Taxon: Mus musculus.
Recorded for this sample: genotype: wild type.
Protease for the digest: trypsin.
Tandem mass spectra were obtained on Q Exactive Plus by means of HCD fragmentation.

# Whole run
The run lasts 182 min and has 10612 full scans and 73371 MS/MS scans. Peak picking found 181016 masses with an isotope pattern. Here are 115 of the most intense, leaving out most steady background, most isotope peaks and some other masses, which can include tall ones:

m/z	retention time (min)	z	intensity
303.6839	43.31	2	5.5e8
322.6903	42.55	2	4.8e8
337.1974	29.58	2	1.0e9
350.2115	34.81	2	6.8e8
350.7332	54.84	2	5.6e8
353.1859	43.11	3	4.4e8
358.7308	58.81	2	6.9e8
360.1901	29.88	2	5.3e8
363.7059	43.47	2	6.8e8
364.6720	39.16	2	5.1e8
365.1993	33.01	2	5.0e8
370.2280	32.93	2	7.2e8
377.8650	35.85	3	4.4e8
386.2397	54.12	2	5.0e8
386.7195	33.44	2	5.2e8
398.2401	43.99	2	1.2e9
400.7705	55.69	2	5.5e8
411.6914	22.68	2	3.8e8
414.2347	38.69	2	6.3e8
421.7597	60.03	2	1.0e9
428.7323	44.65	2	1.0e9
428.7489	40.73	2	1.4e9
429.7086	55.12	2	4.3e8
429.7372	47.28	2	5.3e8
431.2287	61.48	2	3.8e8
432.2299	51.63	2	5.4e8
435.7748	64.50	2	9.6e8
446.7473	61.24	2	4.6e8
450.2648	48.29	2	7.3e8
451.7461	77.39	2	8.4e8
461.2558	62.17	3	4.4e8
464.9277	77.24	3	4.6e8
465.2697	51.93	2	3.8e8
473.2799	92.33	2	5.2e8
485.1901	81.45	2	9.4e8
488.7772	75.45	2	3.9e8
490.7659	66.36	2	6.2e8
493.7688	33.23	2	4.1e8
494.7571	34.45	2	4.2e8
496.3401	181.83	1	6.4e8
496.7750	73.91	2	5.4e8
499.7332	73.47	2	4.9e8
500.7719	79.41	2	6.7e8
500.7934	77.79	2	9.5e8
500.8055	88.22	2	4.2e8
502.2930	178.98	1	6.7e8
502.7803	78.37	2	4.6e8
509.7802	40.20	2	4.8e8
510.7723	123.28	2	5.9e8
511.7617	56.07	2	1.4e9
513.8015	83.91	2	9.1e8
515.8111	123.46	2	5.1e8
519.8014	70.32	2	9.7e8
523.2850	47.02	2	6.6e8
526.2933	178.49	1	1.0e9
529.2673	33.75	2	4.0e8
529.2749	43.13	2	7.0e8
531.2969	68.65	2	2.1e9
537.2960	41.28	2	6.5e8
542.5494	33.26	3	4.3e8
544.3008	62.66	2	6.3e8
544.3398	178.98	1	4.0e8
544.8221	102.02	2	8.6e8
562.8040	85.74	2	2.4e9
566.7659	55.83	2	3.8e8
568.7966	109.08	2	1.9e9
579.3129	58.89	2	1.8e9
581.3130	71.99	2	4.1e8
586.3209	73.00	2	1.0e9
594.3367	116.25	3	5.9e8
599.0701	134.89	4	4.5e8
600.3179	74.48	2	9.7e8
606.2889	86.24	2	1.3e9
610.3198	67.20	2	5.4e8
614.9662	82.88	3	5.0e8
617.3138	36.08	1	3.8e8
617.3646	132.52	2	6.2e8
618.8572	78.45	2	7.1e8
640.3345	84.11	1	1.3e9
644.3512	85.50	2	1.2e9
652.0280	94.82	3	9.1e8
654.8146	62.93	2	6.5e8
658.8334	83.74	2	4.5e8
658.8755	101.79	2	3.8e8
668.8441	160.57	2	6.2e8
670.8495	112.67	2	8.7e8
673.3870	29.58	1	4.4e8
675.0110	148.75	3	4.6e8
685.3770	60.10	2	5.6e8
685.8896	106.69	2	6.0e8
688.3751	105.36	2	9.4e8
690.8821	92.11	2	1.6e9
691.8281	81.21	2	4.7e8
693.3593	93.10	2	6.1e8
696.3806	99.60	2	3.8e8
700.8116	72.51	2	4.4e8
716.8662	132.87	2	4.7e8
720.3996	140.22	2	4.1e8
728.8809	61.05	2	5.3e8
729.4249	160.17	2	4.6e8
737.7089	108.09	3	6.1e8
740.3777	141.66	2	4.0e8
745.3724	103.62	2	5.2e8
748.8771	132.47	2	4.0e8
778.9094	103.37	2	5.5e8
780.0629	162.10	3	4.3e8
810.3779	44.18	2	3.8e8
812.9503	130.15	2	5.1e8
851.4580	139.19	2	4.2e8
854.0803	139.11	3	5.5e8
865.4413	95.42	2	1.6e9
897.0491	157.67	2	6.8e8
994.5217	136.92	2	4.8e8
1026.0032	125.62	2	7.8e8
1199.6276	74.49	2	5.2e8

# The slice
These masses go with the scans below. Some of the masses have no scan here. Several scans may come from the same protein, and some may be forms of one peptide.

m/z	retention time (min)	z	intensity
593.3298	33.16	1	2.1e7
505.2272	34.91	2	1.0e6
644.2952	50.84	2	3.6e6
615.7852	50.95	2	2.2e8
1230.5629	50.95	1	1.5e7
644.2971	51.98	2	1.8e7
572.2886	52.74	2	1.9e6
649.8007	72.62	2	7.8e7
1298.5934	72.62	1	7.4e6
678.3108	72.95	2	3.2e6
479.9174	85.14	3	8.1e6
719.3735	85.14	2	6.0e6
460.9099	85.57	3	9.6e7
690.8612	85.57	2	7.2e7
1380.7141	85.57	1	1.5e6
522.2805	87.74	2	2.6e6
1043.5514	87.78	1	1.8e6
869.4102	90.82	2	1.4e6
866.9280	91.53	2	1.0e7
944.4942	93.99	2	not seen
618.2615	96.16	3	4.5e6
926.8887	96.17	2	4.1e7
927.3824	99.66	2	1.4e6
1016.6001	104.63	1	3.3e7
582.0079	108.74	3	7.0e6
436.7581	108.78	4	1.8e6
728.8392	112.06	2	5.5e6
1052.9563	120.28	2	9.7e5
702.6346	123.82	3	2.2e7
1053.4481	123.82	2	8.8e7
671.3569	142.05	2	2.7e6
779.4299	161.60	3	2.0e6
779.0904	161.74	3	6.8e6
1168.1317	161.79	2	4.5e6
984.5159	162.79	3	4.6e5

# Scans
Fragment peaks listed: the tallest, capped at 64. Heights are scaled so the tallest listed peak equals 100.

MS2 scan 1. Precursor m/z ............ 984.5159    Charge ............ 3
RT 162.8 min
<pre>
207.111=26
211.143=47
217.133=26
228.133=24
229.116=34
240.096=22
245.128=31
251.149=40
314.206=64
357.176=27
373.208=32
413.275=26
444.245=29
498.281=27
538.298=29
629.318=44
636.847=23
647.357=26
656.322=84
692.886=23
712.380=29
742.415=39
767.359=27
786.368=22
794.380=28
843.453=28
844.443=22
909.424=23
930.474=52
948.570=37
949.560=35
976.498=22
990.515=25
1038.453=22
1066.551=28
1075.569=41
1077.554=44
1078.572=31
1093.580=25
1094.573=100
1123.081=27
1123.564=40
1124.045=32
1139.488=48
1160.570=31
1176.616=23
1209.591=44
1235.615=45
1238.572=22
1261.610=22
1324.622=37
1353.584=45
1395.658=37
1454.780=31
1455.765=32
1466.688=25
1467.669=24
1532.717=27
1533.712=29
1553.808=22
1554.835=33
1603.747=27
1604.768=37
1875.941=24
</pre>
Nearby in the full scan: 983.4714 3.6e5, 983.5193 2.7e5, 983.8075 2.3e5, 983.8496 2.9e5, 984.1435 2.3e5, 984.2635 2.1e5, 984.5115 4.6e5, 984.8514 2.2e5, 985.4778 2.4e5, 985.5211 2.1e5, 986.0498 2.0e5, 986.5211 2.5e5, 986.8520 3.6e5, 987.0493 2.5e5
Explained peaks:
m/z 794.380: y7
m/z 909.424: y8
m/z 1038.453: y9
m/z 1139.488: y10
m/z 1238.572: y11
m/z 1353.584: y12
m/z 1466.688: y13
m/z 1176.616: y21(2+)
m/z 251.149: b2
m/z 976.498: b8
m/z 1075.569: b9
m/z 538.298: b9(2+)
m/z 692.886: b12(2+)
m/z 742.415: b13(2+)
m/z 1078.572: b19(2+)
Top hit: LHFEALQHVPVLVLDVTEDFSENAAR with an M+2 precursor
Probability correct: 0.90
Source protein: Deoxyguanosine kinase, mitochondrial (Dguok, Q9QX60)

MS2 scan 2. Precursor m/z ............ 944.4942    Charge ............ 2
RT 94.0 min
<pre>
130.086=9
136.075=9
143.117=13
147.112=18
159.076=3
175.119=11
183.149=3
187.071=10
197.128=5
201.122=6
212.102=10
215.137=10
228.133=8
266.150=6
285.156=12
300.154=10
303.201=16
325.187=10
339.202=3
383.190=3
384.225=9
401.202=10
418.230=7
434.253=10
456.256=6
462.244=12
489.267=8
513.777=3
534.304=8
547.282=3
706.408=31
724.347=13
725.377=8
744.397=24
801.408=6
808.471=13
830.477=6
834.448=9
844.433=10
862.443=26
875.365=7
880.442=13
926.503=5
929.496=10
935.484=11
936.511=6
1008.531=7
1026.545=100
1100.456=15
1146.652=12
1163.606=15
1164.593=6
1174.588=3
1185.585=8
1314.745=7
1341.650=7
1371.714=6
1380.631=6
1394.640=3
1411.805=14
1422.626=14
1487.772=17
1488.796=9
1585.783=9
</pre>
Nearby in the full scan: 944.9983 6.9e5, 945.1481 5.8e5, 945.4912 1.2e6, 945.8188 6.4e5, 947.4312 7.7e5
Explained peaks:
m/z 147.112: y1
m/z 303.201: y3
m/z 418.230: y4
m/z 489.267: y5
m/z 929.496: y9
m/z 1026.545: y10
m/z 513.777: y10(2+)
m/z 1163.606: y11
m/z 1487.772: y14
m/z 744.397: y14(2+)
m/z 187.071: b2
m/z 300.154: b3
m/z 401.202: b4
m/z 725.377: b7
m/z 862.443: b8
m/z 1185.585: b11
m/z 1585.783: b15
m/z 130.086: y1-NH3
m/z 1008.531: y10-H2O
m/z 383.190: b4-H2O
m/z 844.433: b8-H2O
m/z 159.076: a2
m/z 834.448: a8
m/z 935.484: prec-H2O(2+)
m/z 197.128: LT-H2O internal
m/z 212.102: PN internal
m/z 215.137: LT internal
m/z 228.133: NL internal
m/z 325.187: PNL internal
m/z 462.244: PNLH internal
Top hit: GELTPNLHPPETIADGVK
Probability correct: 0.99
Source protein: Serine racemase (Srr, Q9QZX7)

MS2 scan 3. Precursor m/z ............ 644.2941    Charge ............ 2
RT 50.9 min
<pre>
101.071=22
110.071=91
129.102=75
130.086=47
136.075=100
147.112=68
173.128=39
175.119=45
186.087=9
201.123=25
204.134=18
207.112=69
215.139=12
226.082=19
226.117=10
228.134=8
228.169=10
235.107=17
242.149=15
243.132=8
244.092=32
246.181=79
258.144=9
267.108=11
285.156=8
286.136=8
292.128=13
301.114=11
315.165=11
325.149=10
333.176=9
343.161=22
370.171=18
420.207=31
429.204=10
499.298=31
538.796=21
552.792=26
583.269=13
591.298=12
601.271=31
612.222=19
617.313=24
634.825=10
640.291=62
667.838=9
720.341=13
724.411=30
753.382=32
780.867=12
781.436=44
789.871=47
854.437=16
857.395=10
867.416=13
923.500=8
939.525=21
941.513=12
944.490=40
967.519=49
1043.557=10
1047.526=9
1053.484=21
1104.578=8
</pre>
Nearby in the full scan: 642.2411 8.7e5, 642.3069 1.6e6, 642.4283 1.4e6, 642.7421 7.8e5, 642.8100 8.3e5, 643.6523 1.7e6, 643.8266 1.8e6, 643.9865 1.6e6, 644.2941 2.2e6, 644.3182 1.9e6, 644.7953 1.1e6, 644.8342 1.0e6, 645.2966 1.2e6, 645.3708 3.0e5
Explained peaks:
m/z 147.112: y1
m/z 333.176: y2
m/z 420.207: y3
m/z 583.269: y4
m/z 640.291: y5
m/z 753.382: y6
m/z 867.416: y7
m/z 1053.484: y9
m/z 235.107: b2
m/z 292.128: b3
m/z 129.102: y1-H2O
m/z 130.086: y1-NH3
m/z 315.165: y2-H2O
m/z 207.112: a2
m/z 285.156: NIG internal
m/z 301.114: GEN internal
m/z 136.075: imm(Y)
Top hit: AYGENIGYSE(cam)K
Probability correct: 0.75
Source protein: Sodium/potassium-transporting ATPase subunit beta-1 (Atp1b1, P14094), if the peptide is right

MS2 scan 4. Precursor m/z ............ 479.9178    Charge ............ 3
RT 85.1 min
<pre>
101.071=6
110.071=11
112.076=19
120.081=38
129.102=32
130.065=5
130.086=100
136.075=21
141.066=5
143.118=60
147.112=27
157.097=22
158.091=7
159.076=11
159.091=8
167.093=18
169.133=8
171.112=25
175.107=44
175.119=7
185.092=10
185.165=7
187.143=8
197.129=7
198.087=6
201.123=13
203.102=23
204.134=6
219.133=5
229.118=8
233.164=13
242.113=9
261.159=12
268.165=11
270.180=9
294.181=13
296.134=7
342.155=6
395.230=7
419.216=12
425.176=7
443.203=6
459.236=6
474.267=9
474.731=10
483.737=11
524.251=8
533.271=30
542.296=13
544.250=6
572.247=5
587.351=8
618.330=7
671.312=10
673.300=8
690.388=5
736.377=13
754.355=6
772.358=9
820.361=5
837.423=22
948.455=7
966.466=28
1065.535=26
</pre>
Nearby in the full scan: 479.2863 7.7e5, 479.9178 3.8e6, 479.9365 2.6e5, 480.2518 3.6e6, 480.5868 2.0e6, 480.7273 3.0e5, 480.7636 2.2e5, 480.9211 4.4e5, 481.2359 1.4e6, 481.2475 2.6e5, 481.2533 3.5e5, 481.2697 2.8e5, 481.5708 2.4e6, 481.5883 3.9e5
Explained peaks:
m/z 147.112: y1
m/z 294.181: y2
m/z 395.230: y3
m/z 542.296: y4
m/z 736.377: y5
m/z 837.423: y6
m/z 419.216: y6(2+)
m/z 966.466: y7
m/z 483.737: y7(2+)
m/z 1065.535: y8
m/z 533.271: y8(2+)
m/z 618.330: y10(2+)
m/z 203.102: b2
m/z 129.102: y1-H2O
m/z 130.086: y1-NH3
m/z 948.455: y7-H2O
m/z 474.731: y7-H2O(2+)
m/z 185.092: b2-H2O
m/z 242.113: b3-H2O
m/z 175.107: a2
m/z 141.066: TG-H2O internal
m/z 143.118: GI-CO internal
m/z 159.076: TG internal
m/z 171.112: GI internal
m/z 201.123: VE-CO internal
m/z 229.118: VE internal
m/z 270.180: GIV internal
m/z 296.134: TH(cam) internal
m/z 342.155: H(cam)F internal
m/z 425.176: ETH(cam) internal
m/z 443.203: TH(cam)F internal
m/z 544.250: TH(cam)FT internal
m/z 572.247: ETH(cam)F internal
m/z 110.071: imm(H)
m/z 120.081: imm(F)
Top hit: TTGIVETH(cam)FTFK
Probability correct: 0.90
Source protein: Guanine nucleotide-binding protein G(o) subunit alpha (Gnao1, P18872) (or a close relative)

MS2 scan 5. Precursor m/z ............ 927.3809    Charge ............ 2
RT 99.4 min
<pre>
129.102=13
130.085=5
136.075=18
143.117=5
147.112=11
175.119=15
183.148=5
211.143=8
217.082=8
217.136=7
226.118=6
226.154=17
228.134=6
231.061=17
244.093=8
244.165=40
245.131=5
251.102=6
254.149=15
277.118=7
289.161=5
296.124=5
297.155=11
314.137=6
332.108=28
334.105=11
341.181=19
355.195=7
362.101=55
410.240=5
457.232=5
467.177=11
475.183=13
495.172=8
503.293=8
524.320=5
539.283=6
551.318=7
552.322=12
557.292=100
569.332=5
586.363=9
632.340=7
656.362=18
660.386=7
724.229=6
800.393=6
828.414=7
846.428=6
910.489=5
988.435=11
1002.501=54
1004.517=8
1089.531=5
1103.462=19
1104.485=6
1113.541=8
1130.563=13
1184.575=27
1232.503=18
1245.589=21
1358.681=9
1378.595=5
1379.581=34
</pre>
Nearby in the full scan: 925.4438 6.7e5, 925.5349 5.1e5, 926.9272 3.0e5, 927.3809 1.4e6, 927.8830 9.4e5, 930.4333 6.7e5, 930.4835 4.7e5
Explained peaks:
m/z 147.112: y1
m/z 244.165: y2
m/z 557.292: y5
m/z 656.362: y6
m/z 828.414: y8
m/z 988.435: y9
m/z 1103.462: y10
m/z 1232.503: y11
m/z 1379.581: y12
m/z 231.061: b2
m/z 362.101: b3
m/z 475.183: b4
m/z 129.102: y1-H2O
m/z 130.085: y1-NH3
m/z 226.154: y2-H2O
m/z 355.195: y3-H2O
m/z 539.283: y5-H2O
m/z 334.105: a3
m/z 217.082: SE internal
m/z 217.136: MI-CO internal
m/z 245.131: MI internal
m/z 277.118: FE internal
m/z 296.124: PSE-H2O internal
m/z 314.137: PSE internal
Top hit: DDMIFEDC(cam)GN(deam)VPSEPK
Probability correct: 0.98
Source protein: Sodium/potassium-transporting ATPase subunit beta-1 (Atp1b1, P14094)

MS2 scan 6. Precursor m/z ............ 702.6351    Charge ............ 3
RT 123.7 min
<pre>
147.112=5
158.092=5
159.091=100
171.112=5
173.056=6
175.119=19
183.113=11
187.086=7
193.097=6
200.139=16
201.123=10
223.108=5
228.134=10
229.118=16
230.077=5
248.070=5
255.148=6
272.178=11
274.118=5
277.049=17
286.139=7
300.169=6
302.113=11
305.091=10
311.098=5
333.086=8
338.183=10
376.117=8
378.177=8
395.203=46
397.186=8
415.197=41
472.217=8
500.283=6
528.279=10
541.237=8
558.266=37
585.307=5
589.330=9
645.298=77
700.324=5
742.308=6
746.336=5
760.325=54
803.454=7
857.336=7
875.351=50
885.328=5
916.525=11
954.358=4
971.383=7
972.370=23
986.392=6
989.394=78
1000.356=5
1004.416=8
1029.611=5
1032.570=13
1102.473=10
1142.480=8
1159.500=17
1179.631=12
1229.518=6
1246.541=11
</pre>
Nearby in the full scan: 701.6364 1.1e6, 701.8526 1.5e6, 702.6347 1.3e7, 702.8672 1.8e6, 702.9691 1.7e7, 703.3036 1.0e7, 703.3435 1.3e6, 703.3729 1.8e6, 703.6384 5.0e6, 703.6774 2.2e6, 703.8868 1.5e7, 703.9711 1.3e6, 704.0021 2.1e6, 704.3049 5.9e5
Explained peaks:
m/z 175.119: y1
m/z 338.183: y2
m/z 395.203: y3
m/z 558.266: y4
m/z 645.298: y5
m/z 760.325: y6
m/z 875.351: y7
m/z 989.394: y8
m/z 1102.473: y9
m/z 1159.500: y10
m/z 1246.541: y11
m/z 229.118: b2
m/z 415.197: b3
m/z 528.279: b4
m/z 585.307: b5
m/z 700.324: b6
m/z 1004.416: b9
m/z 158.092: y1-NH3
m/z 378.177: y3-NH3
m/z 541.237: y4-NH3
m/z 742.308: y6-H2O
m/z 857.336: y7-H2O
m/z 971.383: y8-H2O
m/z 972.370: y8-NH3
m/z 1142.480: y10-NH3
m/z 397.186: b3-H2O
m/z 201.123: a2
m/z 500.283: a4
m/z 171.112: LG internal
m/z 173.056: GN(deam) internal
m/z 200.139: LN-CO internal
m/z 228.134: LN internal
m/z 230.077: ND internal
m/z 248.070: C(cam)S internal
m/z 274.118: DW-CO internal
m/z 286.139: LGN(deam) internal
m/z 300.169: WL internal
m/z 302.113: DW internal
m/z 305.091: C(cam)SG internal
m/z 333.086: GN(deam)C(cam) internal
m/z 472.217: DWLG internal
m/z 159.091: imm(W)
Top hit: LDWLGN(deam)C(cam)SGLNDDSYGYR
Probability correct: 0.98
Source protein: Sodium/potassium-transporting ATPase subunit beta-1 (Atp1b1, P14094)

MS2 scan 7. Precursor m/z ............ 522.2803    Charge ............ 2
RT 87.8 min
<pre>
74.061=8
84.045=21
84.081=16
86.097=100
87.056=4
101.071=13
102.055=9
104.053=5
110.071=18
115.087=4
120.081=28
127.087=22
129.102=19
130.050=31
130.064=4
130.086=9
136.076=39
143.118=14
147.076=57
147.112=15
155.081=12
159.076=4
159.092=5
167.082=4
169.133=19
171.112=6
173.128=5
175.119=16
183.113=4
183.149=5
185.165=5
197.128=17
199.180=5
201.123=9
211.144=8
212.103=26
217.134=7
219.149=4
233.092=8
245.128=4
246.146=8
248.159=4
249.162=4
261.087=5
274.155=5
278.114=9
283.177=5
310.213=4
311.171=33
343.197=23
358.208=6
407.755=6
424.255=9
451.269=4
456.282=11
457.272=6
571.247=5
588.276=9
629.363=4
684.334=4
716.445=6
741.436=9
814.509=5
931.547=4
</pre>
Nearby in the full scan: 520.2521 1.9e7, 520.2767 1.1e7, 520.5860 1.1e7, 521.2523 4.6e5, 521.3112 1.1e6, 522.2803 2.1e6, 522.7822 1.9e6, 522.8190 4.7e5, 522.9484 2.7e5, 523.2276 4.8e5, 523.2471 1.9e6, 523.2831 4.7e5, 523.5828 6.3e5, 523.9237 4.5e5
Explained peaks:
m/z 147.076: y1
m/z 246.146: y2
m/z 343.197: y3
m/z 456.282: y4
m/z 278.114: b2
m/z 588.276: b5
m/z 130.050: y1-NH3
m/z 261.087: b2-NH3
m/z 571.247: b5-NH3
m/z 684.334: b6-NH3
m/z 310.213: VLP internal
m/z 311.171: PNV internal
m/z 424.255: PNVL internal
m/z 84.045: imm(Q-NH3)
m/z 86.097: imm(L/I)
m/z 87.056: imm(N)
m/z 101.071: imm(Q)
m/z 136.076: imm(Y)
Top hit: YNPNVLPVQ
Probability correct: 0.99
Source protein: Sodium/potassium-transporting ATPase subunit beta-1 (Atp1b1, P14094)

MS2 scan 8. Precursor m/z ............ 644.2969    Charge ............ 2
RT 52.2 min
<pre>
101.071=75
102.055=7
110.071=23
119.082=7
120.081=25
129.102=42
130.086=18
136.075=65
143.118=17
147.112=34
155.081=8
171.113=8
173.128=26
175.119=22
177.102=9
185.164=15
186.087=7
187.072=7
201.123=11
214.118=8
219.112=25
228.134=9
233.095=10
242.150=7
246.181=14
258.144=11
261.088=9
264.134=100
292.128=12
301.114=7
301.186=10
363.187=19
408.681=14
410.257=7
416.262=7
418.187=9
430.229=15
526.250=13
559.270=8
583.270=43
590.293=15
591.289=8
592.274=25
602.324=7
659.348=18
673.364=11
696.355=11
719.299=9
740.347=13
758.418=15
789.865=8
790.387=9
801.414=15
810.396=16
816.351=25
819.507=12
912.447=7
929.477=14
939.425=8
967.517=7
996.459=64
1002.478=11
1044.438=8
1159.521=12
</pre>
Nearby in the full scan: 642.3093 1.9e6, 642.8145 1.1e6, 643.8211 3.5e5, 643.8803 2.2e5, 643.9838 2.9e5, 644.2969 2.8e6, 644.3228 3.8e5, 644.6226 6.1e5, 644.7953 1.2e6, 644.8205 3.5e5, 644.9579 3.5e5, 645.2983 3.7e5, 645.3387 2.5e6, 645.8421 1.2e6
Explained peaks:
m/z 147.112: y1
m/z 363.187: y3
m/z 526.250: y4
m/z 583.270: y5
m/z 696.355: y6
m/z 810.396: y7
m/z 996.459: y9
m/z 1159.521: y10
m/z 292.128: b2
m/z 129.102: y1-H2O
m/z 130.086: y1-NH3
m/z 258.144: y2-H2O
m/z 101.071: a1
m/z 264.134: a2
m/z 143.118: IG-CO internal
m/z 171.113: IG internal
m/z 187.072: GE internal
m/z 228.134: NI internal
m/z 301.114: GEN internal
m/z 102.055: imm(E)
m/z 136.075: imm(Y)
Top hit: (cam)-AYGENIGYSEK
Probability correct: 0.80
Source protein: Sodium/potassium-transporting ATPase subunit beta-1 (Atp1b1, P14094), if the peptide is right

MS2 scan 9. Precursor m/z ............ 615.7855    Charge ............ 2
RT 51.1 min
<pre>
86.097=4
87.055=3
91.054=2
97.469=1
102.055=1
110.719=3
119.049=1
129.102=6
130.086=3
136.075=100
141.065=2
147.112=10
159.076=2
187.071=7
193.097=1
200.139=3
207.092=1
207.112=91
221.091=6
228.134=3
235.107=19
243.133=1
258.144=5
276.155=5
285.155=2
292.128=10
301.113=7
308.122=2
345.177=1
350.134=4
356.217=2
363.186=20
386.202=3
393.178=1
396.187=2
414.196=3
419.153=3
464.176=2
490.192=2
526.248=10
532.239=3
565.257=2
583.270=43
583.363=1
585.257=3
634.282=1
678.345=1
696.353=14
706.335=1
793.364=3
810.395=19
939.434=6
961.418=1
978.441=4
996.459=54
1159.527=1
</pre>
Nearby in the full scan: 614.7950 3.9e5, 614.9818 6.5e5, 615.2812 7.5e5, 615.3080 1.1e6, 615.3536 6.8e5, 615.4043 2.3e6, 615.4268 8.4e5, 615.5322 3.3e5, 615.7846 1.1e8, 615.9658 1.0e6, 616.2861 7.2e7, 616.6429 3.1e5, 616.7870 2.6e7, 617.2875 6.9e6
Explained peaks:
m/z 147.112: y1
m/z 276.155: y2
m/z 363.186: y3
m/z 526.248: y4
m/z 583.270: y5
m/z 696.353: y6
m/z 810.395: y7
m/z 939.434: y8
m/z 996.459: y9
m/z 1159.527: y10
m/z 235.107: b2
m/z 292.128: b3
m/z 129.102: y1-H2O
m/z 130.086: y1-NH3
m/z 258.144: y2-H2O
m/z 345.177: y3-H2O
m/z 565.257: y5-H2O
m/z 678.345: y6-H2O
m/z 793.364: y7-NH3
m/z 978.441: y9-H2O
m/z 207.112: a2
m/z 159.076: GE-CO internal
m/z 187.071: GE internal
m/z 193.097: YG-CO internal
m/z 200.139: NI-CO internal
m/z 221.091: YG internal
m/z 228.134: NI internal
m/z 285.155: NIG internal
m/z 301.113: GEN internal
m/z 308.122: GYS internal
m/z 350.134: YGE internal
m/z 414.196: GENI internal
m/z 464.176: YGEN internal
m/z 86.097: imm(L/I)
m/z 87.055: imm(N)
m/z 102.055: imm(E)
m/z 136.075: imm(Y)
Top hit: AYGENIGYSEK
Probability correct: 0.99
Source protein: Sodium/potassium-transporting ATPase subunit beta-1 (Atp1b1, P14094)

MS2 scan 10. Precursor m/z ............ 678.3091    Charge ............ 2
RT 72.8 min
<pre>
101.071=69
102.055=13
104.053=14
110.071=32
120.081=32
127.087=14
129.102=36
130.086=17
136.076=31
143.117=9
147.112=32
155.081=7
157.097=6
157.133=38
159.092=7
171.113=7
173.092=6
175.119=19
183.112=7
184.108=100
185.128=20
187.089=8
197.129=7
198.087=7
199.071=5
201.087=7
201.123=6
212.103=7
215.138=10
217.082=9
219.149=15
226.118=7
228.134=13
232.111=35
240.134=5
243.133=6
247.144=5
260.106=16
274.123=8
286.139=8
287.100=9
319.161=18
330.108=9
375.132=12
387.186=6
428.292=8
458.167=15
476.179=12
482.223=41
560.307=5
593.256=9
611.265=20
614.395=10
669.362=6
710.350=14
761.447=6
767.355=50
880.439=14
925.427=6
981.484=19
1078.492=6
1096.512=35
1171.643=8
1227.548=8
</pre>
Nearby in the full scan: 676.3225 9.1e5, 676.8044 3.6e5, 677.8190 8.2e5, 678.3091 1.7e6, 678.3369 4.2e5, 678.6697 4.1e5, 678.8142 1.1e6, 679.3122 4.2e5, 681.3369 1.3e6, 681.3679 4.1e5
Explained peaks:
m/z 147.112: y1
m/z 319.161: y3
m/z 482.223: y4
m/z 611.265: y5
m/z 767.355: y7
m/z 880.439: y8
m/z 981.484: y9
m/z 1096.512: y10
m/z 1227.548: y11
m/z 260.106: b2
m/z 375.132: b3
m/z 476.179: b4
m/z 129.102: y1-H2O
m/z 130.086: y1-NH3
m/z 593.256: y5-H2O
m/z 458.167: b4-H2O
m/z 101.071: a1
m/z 232.111: a2
m/z 143.117: LG-CO internal
m/z 157.097: GV internal
m/z 171.113: LG internal
m/z 197.129: TL-H2O internal
m/z 199.071: DT-H2O internal
m/z 215.138: TL internal
m/z 217.082: DT internal
m/z 286.139: GVE internal
m/z 387.186: DTLG internal
m/z 102.055: imm(E)
m/z 104.053: imm(M)
m/z 136.076: imm(Y)
Top hit: (cam)-AMDTLGVEYGDK
Probability correct: 0.70
Alternatives: AM(cam)DTLGVEYGDK, probability 0.05
Localization is not certain.
Source protein: Guanine nucleotide-binding protein G(o) subunit alpha (Gnao1, P18872), if the peptide is right

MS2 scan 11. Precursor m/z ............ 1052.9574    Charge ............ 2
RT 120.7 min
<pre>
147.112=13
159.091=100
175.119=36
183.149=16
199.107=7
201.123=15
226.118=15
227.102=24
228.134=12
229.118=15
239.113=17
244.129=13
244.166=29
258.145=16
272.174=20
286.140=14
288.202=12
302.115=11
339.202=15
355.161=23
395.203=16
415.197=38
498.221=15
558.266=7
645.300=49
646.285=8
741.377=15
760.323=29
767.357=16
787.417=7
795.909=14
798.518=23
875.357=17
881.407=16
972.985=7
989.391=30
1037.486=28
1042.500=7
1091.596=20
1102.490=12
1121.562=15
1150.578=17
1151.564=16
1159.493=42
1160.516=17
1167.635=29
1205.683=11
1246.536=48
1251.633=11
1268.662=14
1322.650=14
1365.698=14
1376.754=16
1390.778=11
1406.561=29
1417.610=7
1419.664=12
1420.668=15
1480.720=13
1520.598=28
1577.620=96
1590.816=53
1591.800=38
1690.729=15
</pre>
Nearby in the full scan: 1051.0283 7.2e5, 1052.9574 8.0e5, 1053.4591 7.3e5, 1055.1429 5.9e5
Relative to scan 6, this peptide measures about 0.98 Da lighter. Recurring here: that scan's y4, y5, y6, y7, y8, y9, y10 and y11.
Explained peaks:
m/z 175.119: y1
m/z 395.203: y3
m/z 558.266: y4
m/z 645.300: y5
m/z 760.323: y6
m/z 875.357: y7
m/z 989.391: y8
m/z 1102.490: y9
m/z 1159.493: y10
m/z 1246.536: y11
m/z 1406.561: y12
m/z 1520.598: y13
m/z 1577.620: y14
m/z 1690.729: y15
m/z 229.118: b2
m/z 415.197: b3
m/z 201.123: a2
m/z 228.134: LN internal
m/z 258.145: SGL internal
m/z 302.115: DW internal
m/z 159.091: imm(W)
Top hit: LDWLGNC(cam)SGLNDDSYGYR
Probability correct: 0.99
Source protein: Sodium/potassium-transporting ATPase subunit beta-1 (Atp1b1, P14094)

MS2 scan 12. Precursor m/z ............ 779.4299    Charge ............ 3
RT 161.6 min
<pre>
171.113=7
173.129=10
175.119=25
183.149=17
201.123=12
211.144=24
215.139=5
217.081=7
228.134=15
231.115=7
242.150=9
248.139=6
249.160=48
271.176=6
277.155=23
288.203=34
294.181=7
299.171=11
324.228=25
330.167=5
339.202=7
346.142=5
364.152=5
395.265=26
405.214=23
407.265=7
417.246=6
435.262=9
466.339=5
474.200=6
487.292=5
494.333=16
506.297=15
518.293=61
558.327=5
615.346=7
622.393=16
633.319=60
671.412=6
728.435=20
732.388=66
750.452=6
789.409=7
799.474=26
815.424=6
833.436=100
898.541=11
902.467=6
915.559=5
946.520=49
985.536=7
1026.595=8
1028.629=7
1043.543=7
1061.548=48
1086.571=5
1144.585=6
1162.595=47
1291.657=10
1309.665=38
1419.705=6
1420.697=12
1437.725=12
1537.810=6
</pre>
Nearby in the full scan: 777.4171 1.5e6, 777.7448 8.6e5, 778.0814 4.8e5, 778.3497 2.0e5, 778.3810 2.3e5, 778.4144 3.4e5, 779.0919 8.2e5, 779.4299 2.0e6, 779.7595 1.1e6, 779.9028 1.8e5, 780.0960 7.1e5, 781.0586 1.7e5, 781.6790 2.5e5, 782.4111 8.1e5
Explained peaks:
m/z 175.119: y1
m/z 288.203: y2
m/z 417.246: y3
m/z 518.293: y4
m/z 633.319: y5
m/z 732.388: y6
m/z 833.436: y7
m/z 946.520: y8
m/z 1061.548: y9
m/z 1162.595: y10
m/z 1309.665: y11
m/z 1437.725: y12
m/z 277.155: b2
m/z 405.214: b3
m/z 615.346: b5
m/z 728.435: b6
m/z 799.474: b7
m/z 898.541: b8
m/z 1026.595: b9
m/z 271.176: y2-NH3
m/z 815.424: y7-H2O
m/z 1043.543: y9-H2O
m/z 1144.585: y10-H2O
m/z 1291.657: y11-H2O
m/z 1419.705: y12-H2O
m/z 1420.697: y12-NH3
m/z 249.160: a2
m/z 171.113: AV internal
m/z 173.129: TV-CO internal
m/z 183.149: PL-CO internal
m/z 201.123: TV internal
m/z 211.144: PL internal
m/z 215.139: LT internal
m/z 217.081: TN(deam) internal
m/z 228.134: VQ internal
m/z 242.150: LQ internal
m/z 299.171: AVQ internal
m/z 324.228: PLL internal
m/z 330.167: TN(deam)L internal
m/z 339.202: LQP internal
m/z 346.142: FTN(deam)-H2O internal
m/z 364.152: FTN(deam) internal
m/z 395.265: PLLA internal
m/z 494.333: PLLAV internal
m/z 622.393: PLLAVQ internal
Top hit: YLQPLLAVQFTN(deam)LTVDTEIR with an M+1 precursor
Probability correct: 0.90
Source protein: Sodium/potassium-transporting ATPase subunit beta-1 (Atp1b1, P14094)

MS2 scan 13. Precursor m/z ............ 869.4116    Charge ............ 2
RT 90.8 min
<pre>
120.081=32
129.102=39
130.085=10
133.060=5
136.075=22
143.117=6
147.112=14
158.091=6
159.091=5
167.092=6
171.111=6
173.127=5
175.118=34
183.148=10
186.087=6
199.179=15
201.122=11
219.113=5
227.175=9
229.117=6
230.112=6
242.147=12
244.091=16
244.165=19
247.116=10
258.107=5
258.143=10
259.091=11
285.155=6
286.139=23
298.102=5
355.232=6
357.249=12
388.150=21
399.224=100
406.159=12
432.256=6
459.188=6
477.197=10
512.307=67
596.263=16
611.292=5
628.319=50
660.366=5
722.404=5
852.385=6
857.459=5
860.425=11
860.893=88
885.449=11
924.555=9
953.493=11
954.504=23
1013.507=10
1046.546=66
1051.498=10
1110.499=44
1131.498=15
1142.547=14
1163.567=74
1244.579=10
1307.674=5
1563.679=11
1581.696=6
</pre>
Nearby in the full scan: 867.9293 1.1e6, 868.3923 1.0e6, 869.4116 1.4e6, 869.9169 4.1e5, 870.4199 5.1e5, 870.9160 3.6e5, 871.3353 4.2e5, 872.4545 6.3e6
Explained peaks:
m/z 175.118: y1
m/z 596.263: y4
m/z 1110.499: y9
m/z 1581.696: y13
m/z 628.319: b5
m/z 885.449: b8
m/z 1013.507: b9
m/z 1142.547: b10
m/z 1563.679: b13
m/z 158.091: y1-NH3
m/z 611.292: b5-NH3
m/z 857.459: a8
m/z 860.893: prec-NH3(2+)
m/z 258.143: SGI internal
m/z 120.081: imm(F)
m/z 159.091: imm(W)
Top hit: RLWGDSGIQEC(cam)FNR
Probability correct: 0.80
Source protein: Guanine nucleotide-binding protein G(o) subunit alpha (Gnao1, P18872), if the peptide is right

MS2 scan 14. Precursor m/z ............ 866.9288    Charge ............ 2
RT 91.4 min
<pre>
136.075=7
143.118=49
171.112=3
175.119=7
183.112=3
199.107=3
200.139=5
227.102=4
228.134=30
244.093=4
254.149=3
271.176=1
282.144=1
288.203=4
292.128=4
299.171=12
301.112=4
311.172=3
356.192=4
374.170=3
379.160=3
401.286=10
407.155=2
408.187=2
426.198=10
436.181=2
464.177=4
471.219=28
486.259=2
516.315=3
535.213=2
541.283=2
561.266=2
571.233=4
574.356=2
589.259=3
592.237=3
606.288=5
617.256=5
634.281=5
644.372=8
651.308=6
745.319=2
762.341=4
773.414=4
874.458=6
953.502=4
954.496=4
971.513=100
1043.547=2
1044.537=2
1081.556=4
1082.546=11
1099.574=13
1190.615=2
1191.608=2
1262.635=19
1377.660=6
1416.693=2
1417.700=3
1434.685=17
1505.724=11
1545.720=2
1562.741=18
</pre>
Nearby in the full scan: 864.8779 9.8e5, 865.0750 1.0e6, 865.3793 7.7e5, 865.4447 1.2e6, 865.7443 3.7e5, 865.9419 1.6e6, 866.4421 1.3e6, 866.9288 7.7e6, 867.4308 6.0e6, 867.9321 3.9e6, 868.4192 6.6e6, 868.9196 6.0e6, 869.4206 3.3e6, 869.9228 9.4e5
Explained peaks:
m/z 175.119: y1
m/z 288.203: y2
m/z 401.286: y3
m/z 516.315: y4
m/z 644.372: y5
m/z 773.414: y6
m/z 874.458: y7
m/z 971.513: y8
m/z 486.259: y8(2+)
m/z 1099.574: y9
m/z 1262.635: y10
m/z 1377.660: y11
m/z 1434.685: y12
m/z 1505.724: y13
m/z 1562.741: y14
m/z 171.112: b1
m/z 228.134: b2
m/z 299.171: b3
m/z 356.192: b4
m/z 471.219: b5
m/z 634.281: b6
m/z 762.341: b7
m/z 953.502: y8-H2O
m/z 954.496: y8-NH3
m/z 1081.556: y9-H2O
m/z 1082.546: y9-NH3
m/z 541.283: y9-H2O(2+)
m/z 1545.720: y14-NH3
m/z 745.319: b7-NH3
m/z 143.118: a1
m/z 200.139: a2
m/z 271.176: a3
m/z 606.288: a6
m/z 199.107: PT internal
m/z 244.093: QD internal
m/z 292.128: YQ internal
m/z 301.112: GAGD internal
m/z 407.155: DYQ internal
m/z 464.177: GDYQ internal
m/z 571.233: PTEQD internal
m/z 136.075: imm(Y)
Top hit: (cam)-IGAGDYQPTEQDILR
Probability correct: 0.85
Source protein: Guanine nucleotide-binding protein G(o) subunit alpha (Gnao1, P18872)

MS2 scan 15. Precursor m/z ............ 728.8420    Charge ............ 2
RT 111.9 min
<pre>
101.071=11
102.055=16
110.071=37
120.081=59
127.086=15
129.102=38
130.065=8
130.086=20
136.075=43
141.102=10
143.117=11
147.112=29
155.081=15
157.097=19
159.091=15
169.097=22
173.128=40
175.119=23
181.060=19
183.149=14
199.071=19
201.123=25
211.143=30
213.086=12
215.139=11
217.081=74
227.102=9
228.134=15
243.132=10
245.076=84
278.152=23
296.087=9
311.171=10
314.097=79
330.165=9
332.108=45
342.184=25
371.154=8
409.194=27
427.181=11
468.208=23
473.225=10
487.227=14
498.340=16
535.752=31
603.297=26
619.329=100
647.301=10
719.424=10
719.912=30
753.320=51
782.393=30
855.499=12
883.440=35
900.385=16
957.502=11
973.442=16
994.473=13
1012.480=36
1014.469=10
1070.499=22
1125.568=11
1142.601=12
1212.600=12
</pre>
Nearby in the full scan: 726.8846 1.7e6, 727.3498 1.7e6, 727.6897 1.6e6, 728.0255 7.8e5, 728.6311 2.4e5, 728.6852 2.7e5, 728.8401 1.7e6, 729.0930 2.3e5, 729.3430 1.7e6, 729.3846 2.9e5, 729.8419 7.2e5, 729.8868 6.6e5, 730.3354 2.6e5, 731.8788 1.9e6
Explained peaks:
m/z 147.112: y1
m/z 278.152: y2
m/z 409.194: y3
m/z 619.329: y5
m/z 782.393: y6
m/z 883.440: y7
m/z 1012.480: y8
m/z 1125.568: y9
m/z 1212.600: y10
m/z 245.076: b2
m/z 332.108: b3
m/z 129.102: y1-H2O
m/z 130.086: y1-NH3
m/z 994.473: y8-H2O
m/z 314.097: b3-H2O
m/z 427.181: b4-H2O
m/z 217.081: a2
m/z 173.128: SL-CO internal
m/z 183.149: PL-CO internal
m/z 201.123: SL internal
m/z 211.143: PL internal
m/z 215.139: LE-CO internal
m/z 243.132: LE internal
m/z 330.165: ESL internal
m/z 342.184: PLM internal
m/z 473.225: PLMM internal
m/z 102.055: imm(E)
m/z 136.075: imm(Y)
Top hit: N(deam)ESLETYPLMMK
Probability correct: 0.90
Source protein: Sodium/potassium-transporting ATPase subunit beta-1 (Atp1b1, P14094)

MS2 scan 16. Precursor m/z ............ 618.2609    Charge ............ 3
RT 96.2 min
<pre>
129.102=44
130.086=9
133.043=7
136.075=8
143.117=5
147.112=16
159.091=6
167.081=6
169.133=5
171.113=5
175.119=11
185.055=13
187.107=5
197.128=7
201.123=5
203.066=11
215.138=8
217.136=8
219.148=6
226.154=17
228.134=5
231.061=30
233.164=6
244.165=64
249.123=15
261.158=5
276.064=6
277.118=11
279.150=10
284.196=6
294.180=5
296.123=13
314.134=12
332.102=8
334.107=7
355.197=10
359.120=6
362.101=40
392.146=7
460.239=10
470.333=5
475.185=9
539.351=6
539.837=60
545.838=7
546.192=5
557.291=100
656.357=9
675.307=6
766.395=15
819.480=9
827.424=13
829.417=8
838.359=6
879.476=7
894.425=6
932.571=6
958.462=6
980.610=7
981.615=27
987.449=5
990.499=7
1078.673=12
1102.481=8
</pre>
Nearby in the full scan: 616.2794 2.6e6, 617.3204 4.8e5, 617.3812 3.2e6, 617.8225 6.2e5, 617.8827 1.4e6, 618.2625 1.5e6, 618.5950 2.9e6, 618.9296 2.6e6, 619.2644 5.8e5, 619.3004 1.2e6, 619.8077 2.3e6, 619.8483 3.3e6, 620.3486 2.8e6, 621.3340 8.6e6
Relative to scan 5, the neutral mass is about 0.99 Da lighter. Shared peaks include that scan's b2, b3, b4, y1, y2, y5 and y6. Shifted by that mass: that scan's y8 to 827.424, y9 to 987.449, y10 to 1102.481.
Explained peaks:
m/z 147.112: y1
m/z 244.165: y2
m/z 187.107: y3(2+)
m/z 460.239: y4
m/z 557.291: y5
m/z 279.150: y5(2+)
m/z 656.357: y6
m/z 827.424: y8
m/z 987.449: y9
m/z 1102.481: y10
m/z 231.061: b2
m/z 362.101: b3
m/z 475.185: b4
m/z 129.102: y1-H2O
m/z 130.086: y1-NH3
m/z 226.154: y2-H2O
m/z 355.197: y3-H2O
m/z 203.066: a2
m/z 334.107: a3
m/z 169.133: VP-CO internal
m/z 197.128: VP internal
m/z 233.164: IF-CO internal
m/z 249.123: FE-CO internal
m/z 261.158: IF internal
m/z 276.064: DC(cam) internal
m/z 277.118: FE internal
m/z 296.123: PSE-H2O internal
m/z 314.134: PSE internal
m/z 332.102: C(cam)GN internal
m/z 392.146: FED internal
m/z 133.043: imm(C(cam))
Top hit: DDMIFEDC(cam)GNVPSEPK
Probability correct: 0.99
Source protein: Sodium/potassium-transporting ATPase subunit beta-1 (Atp1b1, P14094)

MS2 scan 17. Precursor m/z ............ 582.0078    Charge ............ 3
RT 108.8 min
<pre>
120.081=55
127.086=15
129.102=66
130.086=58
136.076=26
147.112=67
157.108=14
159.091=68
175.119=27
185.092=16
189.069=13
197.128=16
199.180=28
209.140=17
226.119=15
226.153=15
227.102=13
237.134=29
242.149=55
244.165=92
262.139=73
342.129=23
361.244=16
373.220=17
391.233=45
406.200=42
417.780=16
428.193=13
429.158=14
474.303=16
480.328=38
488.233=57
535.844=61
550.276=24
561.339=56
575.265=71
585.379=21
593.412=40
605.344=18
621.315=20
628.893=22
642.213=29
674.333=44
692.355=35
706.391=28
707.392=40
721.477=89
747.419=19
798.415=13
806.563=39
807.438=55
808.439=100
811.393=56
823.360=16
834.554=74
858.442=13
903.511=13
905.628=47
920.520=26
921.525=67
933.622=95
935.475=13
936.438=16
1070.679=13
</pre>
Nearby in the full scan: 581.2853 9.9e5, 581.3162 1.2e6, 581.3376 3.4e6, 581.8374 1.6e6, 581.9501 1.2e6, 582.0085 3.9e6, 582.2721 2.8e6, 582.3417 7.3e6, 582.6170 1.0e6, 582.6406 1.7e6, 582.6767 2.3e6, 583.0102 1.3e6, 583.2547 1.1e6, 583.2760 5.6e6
Explained peaks:
m/z 147.112: y1
m/z 262.139: y2
m/z 488.233: y4
m/z 575.265: y5
m/z 674.333: y6
m/z 811.393: y7
m/z 406.200: y7(2+)
m/z 480.328: b4
m/z 593.412: b5
m/z 721.477: b6
m/z 834.554: b7
m/z 417.780: b7(2+)
m/z 933.622: b8
m/z 1070.679: b9
m/z 535.844: b9(2+)
m/z 585.379: b10(2+)
m/z 628.893: b11(2+)
m/z 129.102: y1-H2O
m/z 130.086: y1-NH3
m/z 237.134: b2-NH3
m/z 175.119: b3-H2O(2+)
m/z 806.563: a7
m/z 905.628: a8
m/z 185.092: SP internal
m/z 227.102: PE internal
m/z 342.129: PED internal
m/z 429.158: SPED internal
Top hit: RPLILQLVHVSPEDK
Probability correct: 0.99
Source protein: Dynamin-1-like protein (Dnm1l, Q8K1M6)
Another precursor seems to contribute: GAILTTMLVSR [z=2] - b3 242.149, y4 474.303, y5 605.344, y6 706.391, y7 807.438, y8 920.520

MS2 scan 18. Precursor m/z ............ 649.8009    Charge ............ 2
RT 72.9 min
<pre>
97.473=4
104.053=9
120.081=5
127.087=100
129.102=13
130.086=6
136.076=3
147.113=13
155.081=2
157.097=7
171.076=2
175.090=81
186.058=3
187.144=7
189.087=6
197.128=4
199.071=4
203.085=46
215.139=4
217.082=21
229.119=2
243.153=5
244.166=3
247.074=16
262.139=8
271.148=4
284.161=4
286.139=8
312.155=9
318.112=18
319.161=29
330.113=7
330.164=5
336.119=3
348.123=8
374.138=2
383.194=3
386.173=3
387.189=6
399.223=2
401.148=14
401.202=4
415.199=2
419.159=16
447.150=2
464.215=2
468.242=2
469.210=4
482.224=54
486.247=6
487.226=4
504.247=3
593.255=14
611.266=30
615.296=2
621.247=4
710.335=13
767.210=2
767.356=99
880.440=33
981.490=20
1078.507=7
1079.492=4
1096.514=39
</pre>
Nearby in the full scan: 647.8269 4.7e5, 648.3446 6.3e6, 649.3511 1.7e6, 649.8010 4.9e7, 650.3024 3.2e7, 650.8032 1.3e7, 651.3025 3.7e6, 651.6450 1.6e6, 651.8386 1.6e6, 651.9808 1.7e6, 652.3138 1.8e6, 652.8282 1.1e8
Explained peaks:
m/z 147.113: y1
m/z 262.139: y2
m/z 319.161: y3
m/z 482.224: y4
m/z 611.266: y5
m/z 710.335: y6
m/z 767.356: y7
m/z 880.440: y8
m/z 981.490: y9
m/z 1096.514: y10
m/z 203.085: b2
m/z 318.112: b3
m/z 419.159: b4
m/z 129.102: y1-H2O
m/z 130.086: y1-NH3
m/z 464.215: y4-H2O
m/z 593.255: y5-H2O
m/z 1078.507: y10-H2O
m/z 1079.492: y10-NH3
m/z 401.148: b4-H2O
m/z 175.090: a2
m/z 157.097: GV internal
m/z 187.144: TL-CO internal
m/z 189.087: DT-CO internal
m/z 197.128: TL-H2O internal
m/z 199.071: DT-H2O internal
m/z 215.139: TL internal
m/z 217.082: DT internal
m/z 229.119: VE internal
m/z 247.074: MD internal
m/z 286.139: GVE internal
m/z 312.155: DTL-H2O internal
m/z 330.113: MDT-H2O internal
m/z 330.164: DTL internal
m/z 336.119: YGD internal
m/z 348.123: MDT internal
m/z 387.189: DTLG internal
m/z 399.223: LGVE internal
m/z 104.053: imm(M)
m/z 136.076: imm(Y)
Top hit: AMDTLGVEYGDK
Probability correct: 0.99
Source protein: Guanine nucleotide-binding protein G(o) subunit alpha (Gnao1, P18872)

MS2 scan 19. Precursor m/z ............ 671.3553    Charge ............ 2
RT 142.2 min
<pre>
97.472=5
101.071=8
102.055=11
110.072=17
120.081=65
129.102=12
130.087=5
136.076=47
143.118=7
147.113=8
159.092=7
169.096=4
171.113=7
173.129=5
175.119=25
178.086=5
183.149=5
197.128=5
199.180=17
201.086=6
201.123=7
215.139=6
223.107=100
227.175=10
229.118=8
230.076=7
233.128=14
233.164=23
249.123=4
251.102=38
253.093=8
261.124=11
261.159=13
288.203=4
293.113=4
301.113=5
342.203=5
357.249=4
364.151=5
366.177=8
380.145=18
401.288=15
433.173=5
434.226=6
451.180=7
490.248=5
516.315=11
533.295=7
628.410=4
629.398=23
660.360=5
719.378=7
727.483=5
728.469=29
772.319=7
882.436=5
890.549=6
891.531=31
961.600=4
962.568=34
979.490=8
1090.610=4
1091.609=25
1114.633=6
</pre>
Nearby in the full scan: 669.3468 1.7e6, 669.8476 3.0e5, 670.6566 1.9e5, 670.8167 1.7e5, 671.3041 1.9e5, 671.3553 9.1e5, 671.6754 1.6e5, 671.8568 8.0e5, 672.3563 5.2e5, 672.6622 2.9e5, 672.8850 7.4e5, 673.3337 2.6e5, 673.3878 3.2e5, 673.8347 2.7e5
Explained peaks:
m/z 175.119: y1
m/z 288.203: y2
m/z 401.288: y3
m/z 516.315: y4
m/z 629.398: y5
m/z 728.469: y6
m/z 891.531: y7
m/z 962.568: y8
m/z 1091.609: y9
m/z 251.102: b2
m/z 380.145: b3
m/z 451.180: b4
m/z 433.173: b4-H2O
m/z 223.107: a2
m/z 199.180: II-CO internal
m/z 201.086: EA internal
m/z 201.123: LN(deam)-CO internal
m/z 227.175: II internal
m/z 229.118: LN(deam) internal
m/z 293.113: YE internal
m/z 342.203: LN(deam)I internal
m/z 364.151: YEA internal
m/z 102.055: imm(E)
m/z 136.076: imm(Y)
Top hit: SYEAYVLN(deam)IIR
Probability correct: 0.99
Source protein: Sodium/potassium-transporting ATPase subunit beta-1 (Atp1b1, P14094)

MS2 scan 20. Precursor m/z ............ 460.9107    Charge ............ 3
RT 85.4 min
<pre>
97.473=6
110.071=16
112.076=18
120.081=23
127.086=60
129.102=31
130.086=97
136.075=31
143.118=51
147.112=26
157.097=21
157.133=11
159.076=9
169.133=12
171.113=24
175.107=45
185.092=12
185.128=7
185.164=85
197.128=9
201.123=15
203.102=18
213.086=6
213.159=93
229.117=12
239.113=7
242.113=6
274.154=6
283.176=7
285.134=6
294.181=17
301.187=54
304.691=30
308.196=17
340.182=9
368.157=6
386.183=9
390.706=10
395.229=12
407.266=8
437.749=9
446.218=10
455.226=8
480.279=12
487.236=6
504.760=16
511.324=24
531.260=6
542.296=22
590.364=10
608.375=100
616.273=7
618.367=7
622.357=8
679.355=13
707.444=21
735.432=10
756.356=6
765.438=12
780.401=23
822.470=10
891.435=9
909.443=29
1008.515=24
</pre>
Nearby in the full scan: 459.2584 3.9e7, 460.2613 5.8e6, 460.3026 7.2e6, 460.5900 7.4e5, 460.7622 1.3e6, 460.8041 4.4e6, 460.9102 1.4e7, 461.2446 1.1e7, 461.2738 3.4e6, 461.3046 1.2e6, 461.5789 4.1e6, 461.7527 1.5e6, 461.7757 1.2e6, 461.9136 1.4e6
Compared with scan 4, this peptide measures about 57.02 Da lighter. Shared peaks include that scan's b2, y1, y2, y3 and y4. Moved by the same mass, divided by the ion's charge: that scan's y5 to 679.355, y6 to 780.401, y6(2+) to 390.706, y7 to 909.443, y7(2+) to 455.226.
Explained peaks:
m/z 147.112: y1
m/z 294.181: y2
m/z 395.229: y3
m/z 542.296: y4
m/z 679.355: y5
m/z 340.182: y5(2+)
m/z 780.401: y6
m/z 390.706: y6(2+)
m/z 909.443: y7
m/z 455.226: y7(2+)
m/z 1008.515: y8
m/z 504.760: y8(2+)
m/z 203.102: b2
m/z 129.102: y1-H2O
m/z 130.086: y1-NH3
m/z 891.435: y7-H2O
m/z 446.218: y7-H2O(2+)
m/z 185.092: b2-H2O
m/z 242.113: b3-H2O
m/z 175.107: a2
m/z 368.157: ETH internal
m/z 386.183: THF internal
m/z 110.071: imm(H)
m/z 120.081: imm(F)
Top hit: TTGIVETHFTFK
Probability correct: 0.99
Source protein: Guanine nucleotide-binding protein G(o) subunit alpha (Gnao1, P18872) (or a close relative)

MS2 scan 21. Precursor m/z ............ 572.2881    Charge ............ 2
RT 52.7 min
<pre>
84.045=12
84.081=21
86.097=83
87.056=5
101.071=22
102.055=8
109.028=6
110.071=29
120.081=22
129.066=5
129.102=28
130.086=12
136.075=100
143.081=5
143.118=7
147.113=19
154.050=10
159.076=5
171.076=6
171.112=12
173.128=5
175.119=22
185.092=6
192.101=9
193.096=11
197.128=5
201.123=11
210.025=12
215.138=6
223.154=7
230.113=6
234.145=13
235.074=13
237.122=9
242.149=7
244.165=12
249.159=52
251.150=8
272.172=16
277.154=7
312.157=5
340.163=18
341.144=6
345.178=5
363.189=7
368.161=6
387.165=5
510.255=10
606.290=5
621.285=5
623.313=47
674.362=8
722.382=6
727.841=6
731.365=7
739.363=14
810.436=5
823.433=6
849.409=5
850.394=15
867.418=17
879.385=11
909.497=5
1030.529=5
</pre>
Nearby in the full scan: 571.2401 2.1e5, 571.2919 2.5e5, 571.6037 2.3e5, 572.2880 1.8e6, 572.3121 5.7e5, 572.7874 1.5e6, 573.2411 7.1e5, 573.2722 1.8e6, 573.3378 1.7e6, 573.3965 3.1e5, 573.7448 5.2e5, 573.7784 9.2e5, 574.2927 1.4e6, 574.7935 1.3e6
Explained peaks:
m/z 147.113: y1
m/z 234.145: y2
m/z 363.189: y3
m/z 510.255: y4
m/z 739.363: y6
m/z 867.418: y7
m/z 277.154: b2
m/z 129.102: y1-H2O
m/z 130.086: y1-NH3
m/z 345.178: y3-H2O
m/z 621.285: y5-NH3
m/z 849.409: y7-H2O
m/z 850.394: y7-NH3
m/z 249.159: a2
m/z 230.113: QT internal
m/z 242.149: IQ internal
m/z 84.045: imm(E-H2O)
m/z 84.081: imm(K-NH3)
m/z 86.097: imm(L/I)
m/z 101.071: imm(Q)
m/z 102.055: imm(E)
m/z 120.081: imm(F)
m/z 136.075: imm(Y)
Top hit: YIQTQFESK
Probability correct: 0.99
Source protein: Guanine nucleotide-binding protein G(o) subunit alpha (Gnao1, P18872)

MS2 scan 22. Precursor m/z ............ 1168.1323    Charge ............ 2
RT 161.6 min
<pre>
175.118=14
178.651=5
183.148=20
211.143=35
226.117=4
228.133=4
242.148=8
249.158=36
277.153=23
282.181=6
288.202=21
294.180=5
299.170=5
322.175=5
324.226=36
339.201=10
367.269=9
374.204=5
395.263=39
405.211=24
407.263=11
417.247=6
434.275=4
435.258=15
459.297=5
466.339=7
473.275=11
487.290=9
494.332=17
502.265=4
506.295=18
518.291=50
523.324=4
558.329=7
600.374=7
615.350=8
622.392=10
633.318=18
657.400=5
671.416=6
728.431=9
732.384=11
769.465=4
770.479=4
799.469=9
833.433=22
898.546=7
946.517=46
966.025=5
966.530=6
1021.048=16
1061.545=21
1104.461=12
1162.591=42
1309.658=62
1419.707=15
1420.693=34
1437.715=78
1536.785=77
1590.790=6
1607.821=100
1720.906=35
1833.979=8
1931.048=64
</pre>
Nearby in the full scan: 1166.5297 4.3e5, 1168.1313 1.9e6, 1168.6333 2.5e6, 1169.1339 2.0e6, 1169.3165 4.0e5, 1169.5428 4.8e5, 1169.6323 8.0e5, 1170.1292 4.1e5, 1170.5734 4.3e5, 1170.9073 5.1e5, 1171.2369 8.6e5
Explained peaks:
m/z 175.118: y1
m/z 288.202: y2
m/z 417.247: y3
m/z 518.291: y4
m/z 633.318: y5
m/z 732.384: y6
m/z 833.433: y7
m/z 946.517: y8
m/z 1061.545: y9
m/z 1162.591: y10
m/z 1309.658: y11
m/z 1437.715: y12
m/z 1536.785: y13
m/z 1607.821: y14
m/z 1720.906: y15
m/z 1833.979: y16
m/z 1931.048: y17
m/z 966.025: y17(2+)
m/z 277.153: b2
m/z 405.211: b3
m/z 502.265: b4
m/z 615.350: b5
m/z 728.431: b6
m/z 799.469: b7
m/z 1419.707: y12-H2O
m/z 1420.693: y12-NH3
m/z 1590.790: y14-NH3
m/z 1021.048: y18-H2O(2+)
m/z 249.158: a2
m/z 183.148: PL-CO internal
m/z 211.143: PL internal
m/z 226.117: QP internal
m/z 228.133: VQ internal
m/z 242.148: LQ internal
m/z 299.170: AVQ internal
m/z 324.226: PLL internal
m/z 339.201: LQP internal
m/z 395.263: PLLA internal
m/z 494.332: PLLAV internal
m/z 622.392: PLLAVQ internal
m/z 966.530: y17(2+) iso1
Top hit: YLQPLLAVQFTN(deam)LTVDTEIR
Probability correct: 0.99
Source protein: Sodium/potassium-transporting ATPase subunit beta-1 (Atp1b1, P14094)

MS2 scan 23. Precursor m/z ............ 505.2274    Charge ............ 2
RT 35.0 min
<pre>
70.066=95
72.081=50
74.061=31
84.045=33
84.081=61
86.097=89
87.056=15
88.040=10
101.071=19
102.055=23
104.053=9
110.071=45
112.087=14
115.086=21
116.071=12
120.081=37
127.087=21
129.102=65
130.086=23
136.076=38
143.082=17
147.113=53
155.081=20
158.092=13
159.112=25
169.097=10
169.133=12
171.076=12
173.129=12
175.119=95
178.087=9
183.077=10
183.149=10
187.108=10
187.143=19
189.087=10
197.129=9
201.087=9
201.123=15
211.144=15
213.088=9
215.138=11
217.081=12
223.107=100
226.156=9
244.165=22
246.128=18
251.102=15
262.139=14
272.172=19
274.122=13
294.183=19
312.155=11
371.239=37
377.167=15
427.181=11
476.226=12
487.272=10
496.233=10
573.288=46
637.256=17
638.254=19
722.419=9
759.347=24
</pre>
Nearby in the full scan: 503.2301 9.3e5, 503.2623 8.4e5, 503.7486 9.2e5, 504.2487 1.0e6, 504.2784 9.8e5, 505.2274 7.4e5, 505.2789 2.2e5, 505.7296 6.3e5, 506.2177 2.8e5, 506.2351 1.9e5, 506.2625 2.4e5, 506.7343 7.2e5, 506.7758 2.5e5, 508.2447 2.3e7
Explained peaks:
m/z 147.113: y1
m/z 262.139: y2
m/z 377.167: y3
m/z 476.226: y4
m/z 573.288: y5
m/z 759.347: y7
m/z 251.102: b2
m/z 129.102: y1-H2O
m/z 130.086: y1-NH3
m/z 223.107: a2
m/z 312.155: PVD internal
m/z 427.181: PVDD internal
m/z 70.066: imm(P)
m/z 72.081: imm(V)
m/z 84.045: imm(E-H2O)
m/z 84.081: imm(K-NH3)
m/z 88.040: imm(D)
m/z 102.055: imm(E)
m/z 136.076: imm(Y)
Top hit: SYGEPVDDK
Probability correct: 0.99
Source protein: Dynamin-1-like protein (Dnm1l, Q8K1M6)

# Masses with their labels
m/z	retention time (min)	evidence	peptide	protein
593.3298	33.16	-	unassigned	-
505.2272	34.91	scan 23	SYGEPVDDK	Dnm1l
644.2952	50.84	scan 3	AYGENIGYSE(cam)K (uncertain)	Atp1b1, if the peptide is right
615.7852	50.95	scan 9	AYGENIGYSEK	Atp1b1
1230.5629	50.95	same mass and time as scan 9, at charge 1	AYGENIGYSEK	Atp1b1
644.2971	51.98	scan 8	(cam)-AYGENIGYSEK (uncertain)	Atp1b1, if the peptide is right
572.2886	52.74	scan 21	YIQTQFESK	Gnao1
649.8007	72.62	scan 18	AMDTLGVEYGDK	Gnao1
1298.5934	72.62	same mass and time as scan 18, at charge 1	AMDTLGVEYGDK	Gnao1
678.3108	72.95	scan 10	(cam)-AMDTLGVEYGDK (uncertain)	Gnao1, if the peptide is right
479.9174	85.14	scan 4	TTGIVETH(cam)FTFK	Gnao1 (or a close relative)
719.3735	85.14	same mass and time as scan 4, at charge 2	TTGIVETH(cam)FTFK	Gnao1 (or a close relative)
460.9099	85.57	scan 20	TTGIVETHFTFK	Gnao1 (or a close relative)
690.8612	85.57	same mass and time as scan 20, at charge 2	TTGIVETHFTFK	Gnao1 (or a close relative)
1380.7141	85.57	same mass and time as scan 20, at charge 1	TTGIVETHFTFK	Gnao1 (or a close relative)
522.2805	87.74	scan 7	YNPNVLPVQ	Atp1b1
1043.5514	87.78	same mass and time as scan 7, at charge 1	YNPNVLPVQ	Atp1b1
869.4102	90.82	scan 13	RLWGDSGIQEC(cam)FNR (uncertain)	Gnao1, if the peptide is right
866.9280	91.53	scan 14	(cam)-IGAGDYQPTEQDILR	Gnao1
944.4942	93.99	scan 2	GELTPNLHPPETIADGVK	Srr
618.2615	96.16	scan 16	DDMIFEDC(cam)GNVPSEPK	Atp1b1
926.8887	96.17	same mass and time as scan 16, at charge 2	DDMIFEDC(cam)GNVPSEPK	Atp1b1
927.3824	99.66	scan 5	DDMIFEDC(cam)GN(deam)VPSEPK	Atp1b1
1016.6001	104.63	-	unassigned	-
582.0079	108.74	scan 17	RPLILQLVHVSPEDK	Dnm1l
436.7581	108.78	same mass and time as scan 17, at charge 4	RPLILQLVHVSPEDK	Dnm1l
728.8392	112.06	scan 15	N(deam)ESLETYPLMMK	Atp1b1
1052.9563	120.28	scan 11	LDWLGNC(cam)SGLNDDSYGYR	Atp1b1
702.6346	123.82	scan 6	LDWLGN(deam)C(cam)SGLNDDSYGYR	Atp1b1
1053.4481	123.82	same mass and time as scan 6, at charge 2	LDWLGN(deam)C(cam)SGLNDDSYGYR	Atp1b1
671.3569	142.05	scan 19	SYEAYVLN(deam)IIR	Atp1b1
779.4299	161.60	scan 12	YLQPLLAVQFTN(deam)LTVDTEIR with an M+1 precursor	Atp1b1
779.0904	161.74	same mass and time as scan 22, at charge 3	YLQPLLAVQFTN(deam)LTVDTEIR	Atp1b1
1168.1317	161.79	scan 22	YLQPLLAVQFTN(deam)LTVDTEIR	Atp1b1
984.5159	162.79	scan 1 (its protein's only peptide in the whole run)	LHFEALQHVPVLVLDVTEDFSENAAR with an M+2 precursor	Dguok (rests on one peptide)

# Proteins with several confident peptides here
- Scans 4, 14, 18, 20 and 21: 4 peptides of Guanine nucleotide-binding protein G(o) subunit alpha (Gnao1, P18872). These scans cover residues 87-98, 163-177, 182-193 and 303-311 of its 354 residues. 1 of the peptides could also come from a close relative. Scans 10 and 13 may belong here too.
- Scans 5, 6, 7, 9, 11, 12, 15, 16, 19 and 22: 7 peptides of Sodium/potassium-transporting ATPase subunit beta-1 (Atp1b1, P14094). These scans cover residues 97-107, 119-134, 153-170, 193-213, 255-274 and 279-289 of its 304 residues. Scans 3 and 8 may belong here too.
- Scans 17 and 23: 2 peptides of Dynamin-1-like protein (Dnm1l, Q8K1M6). These scans cover residues 61-75 and 321-329 of its 736 residues.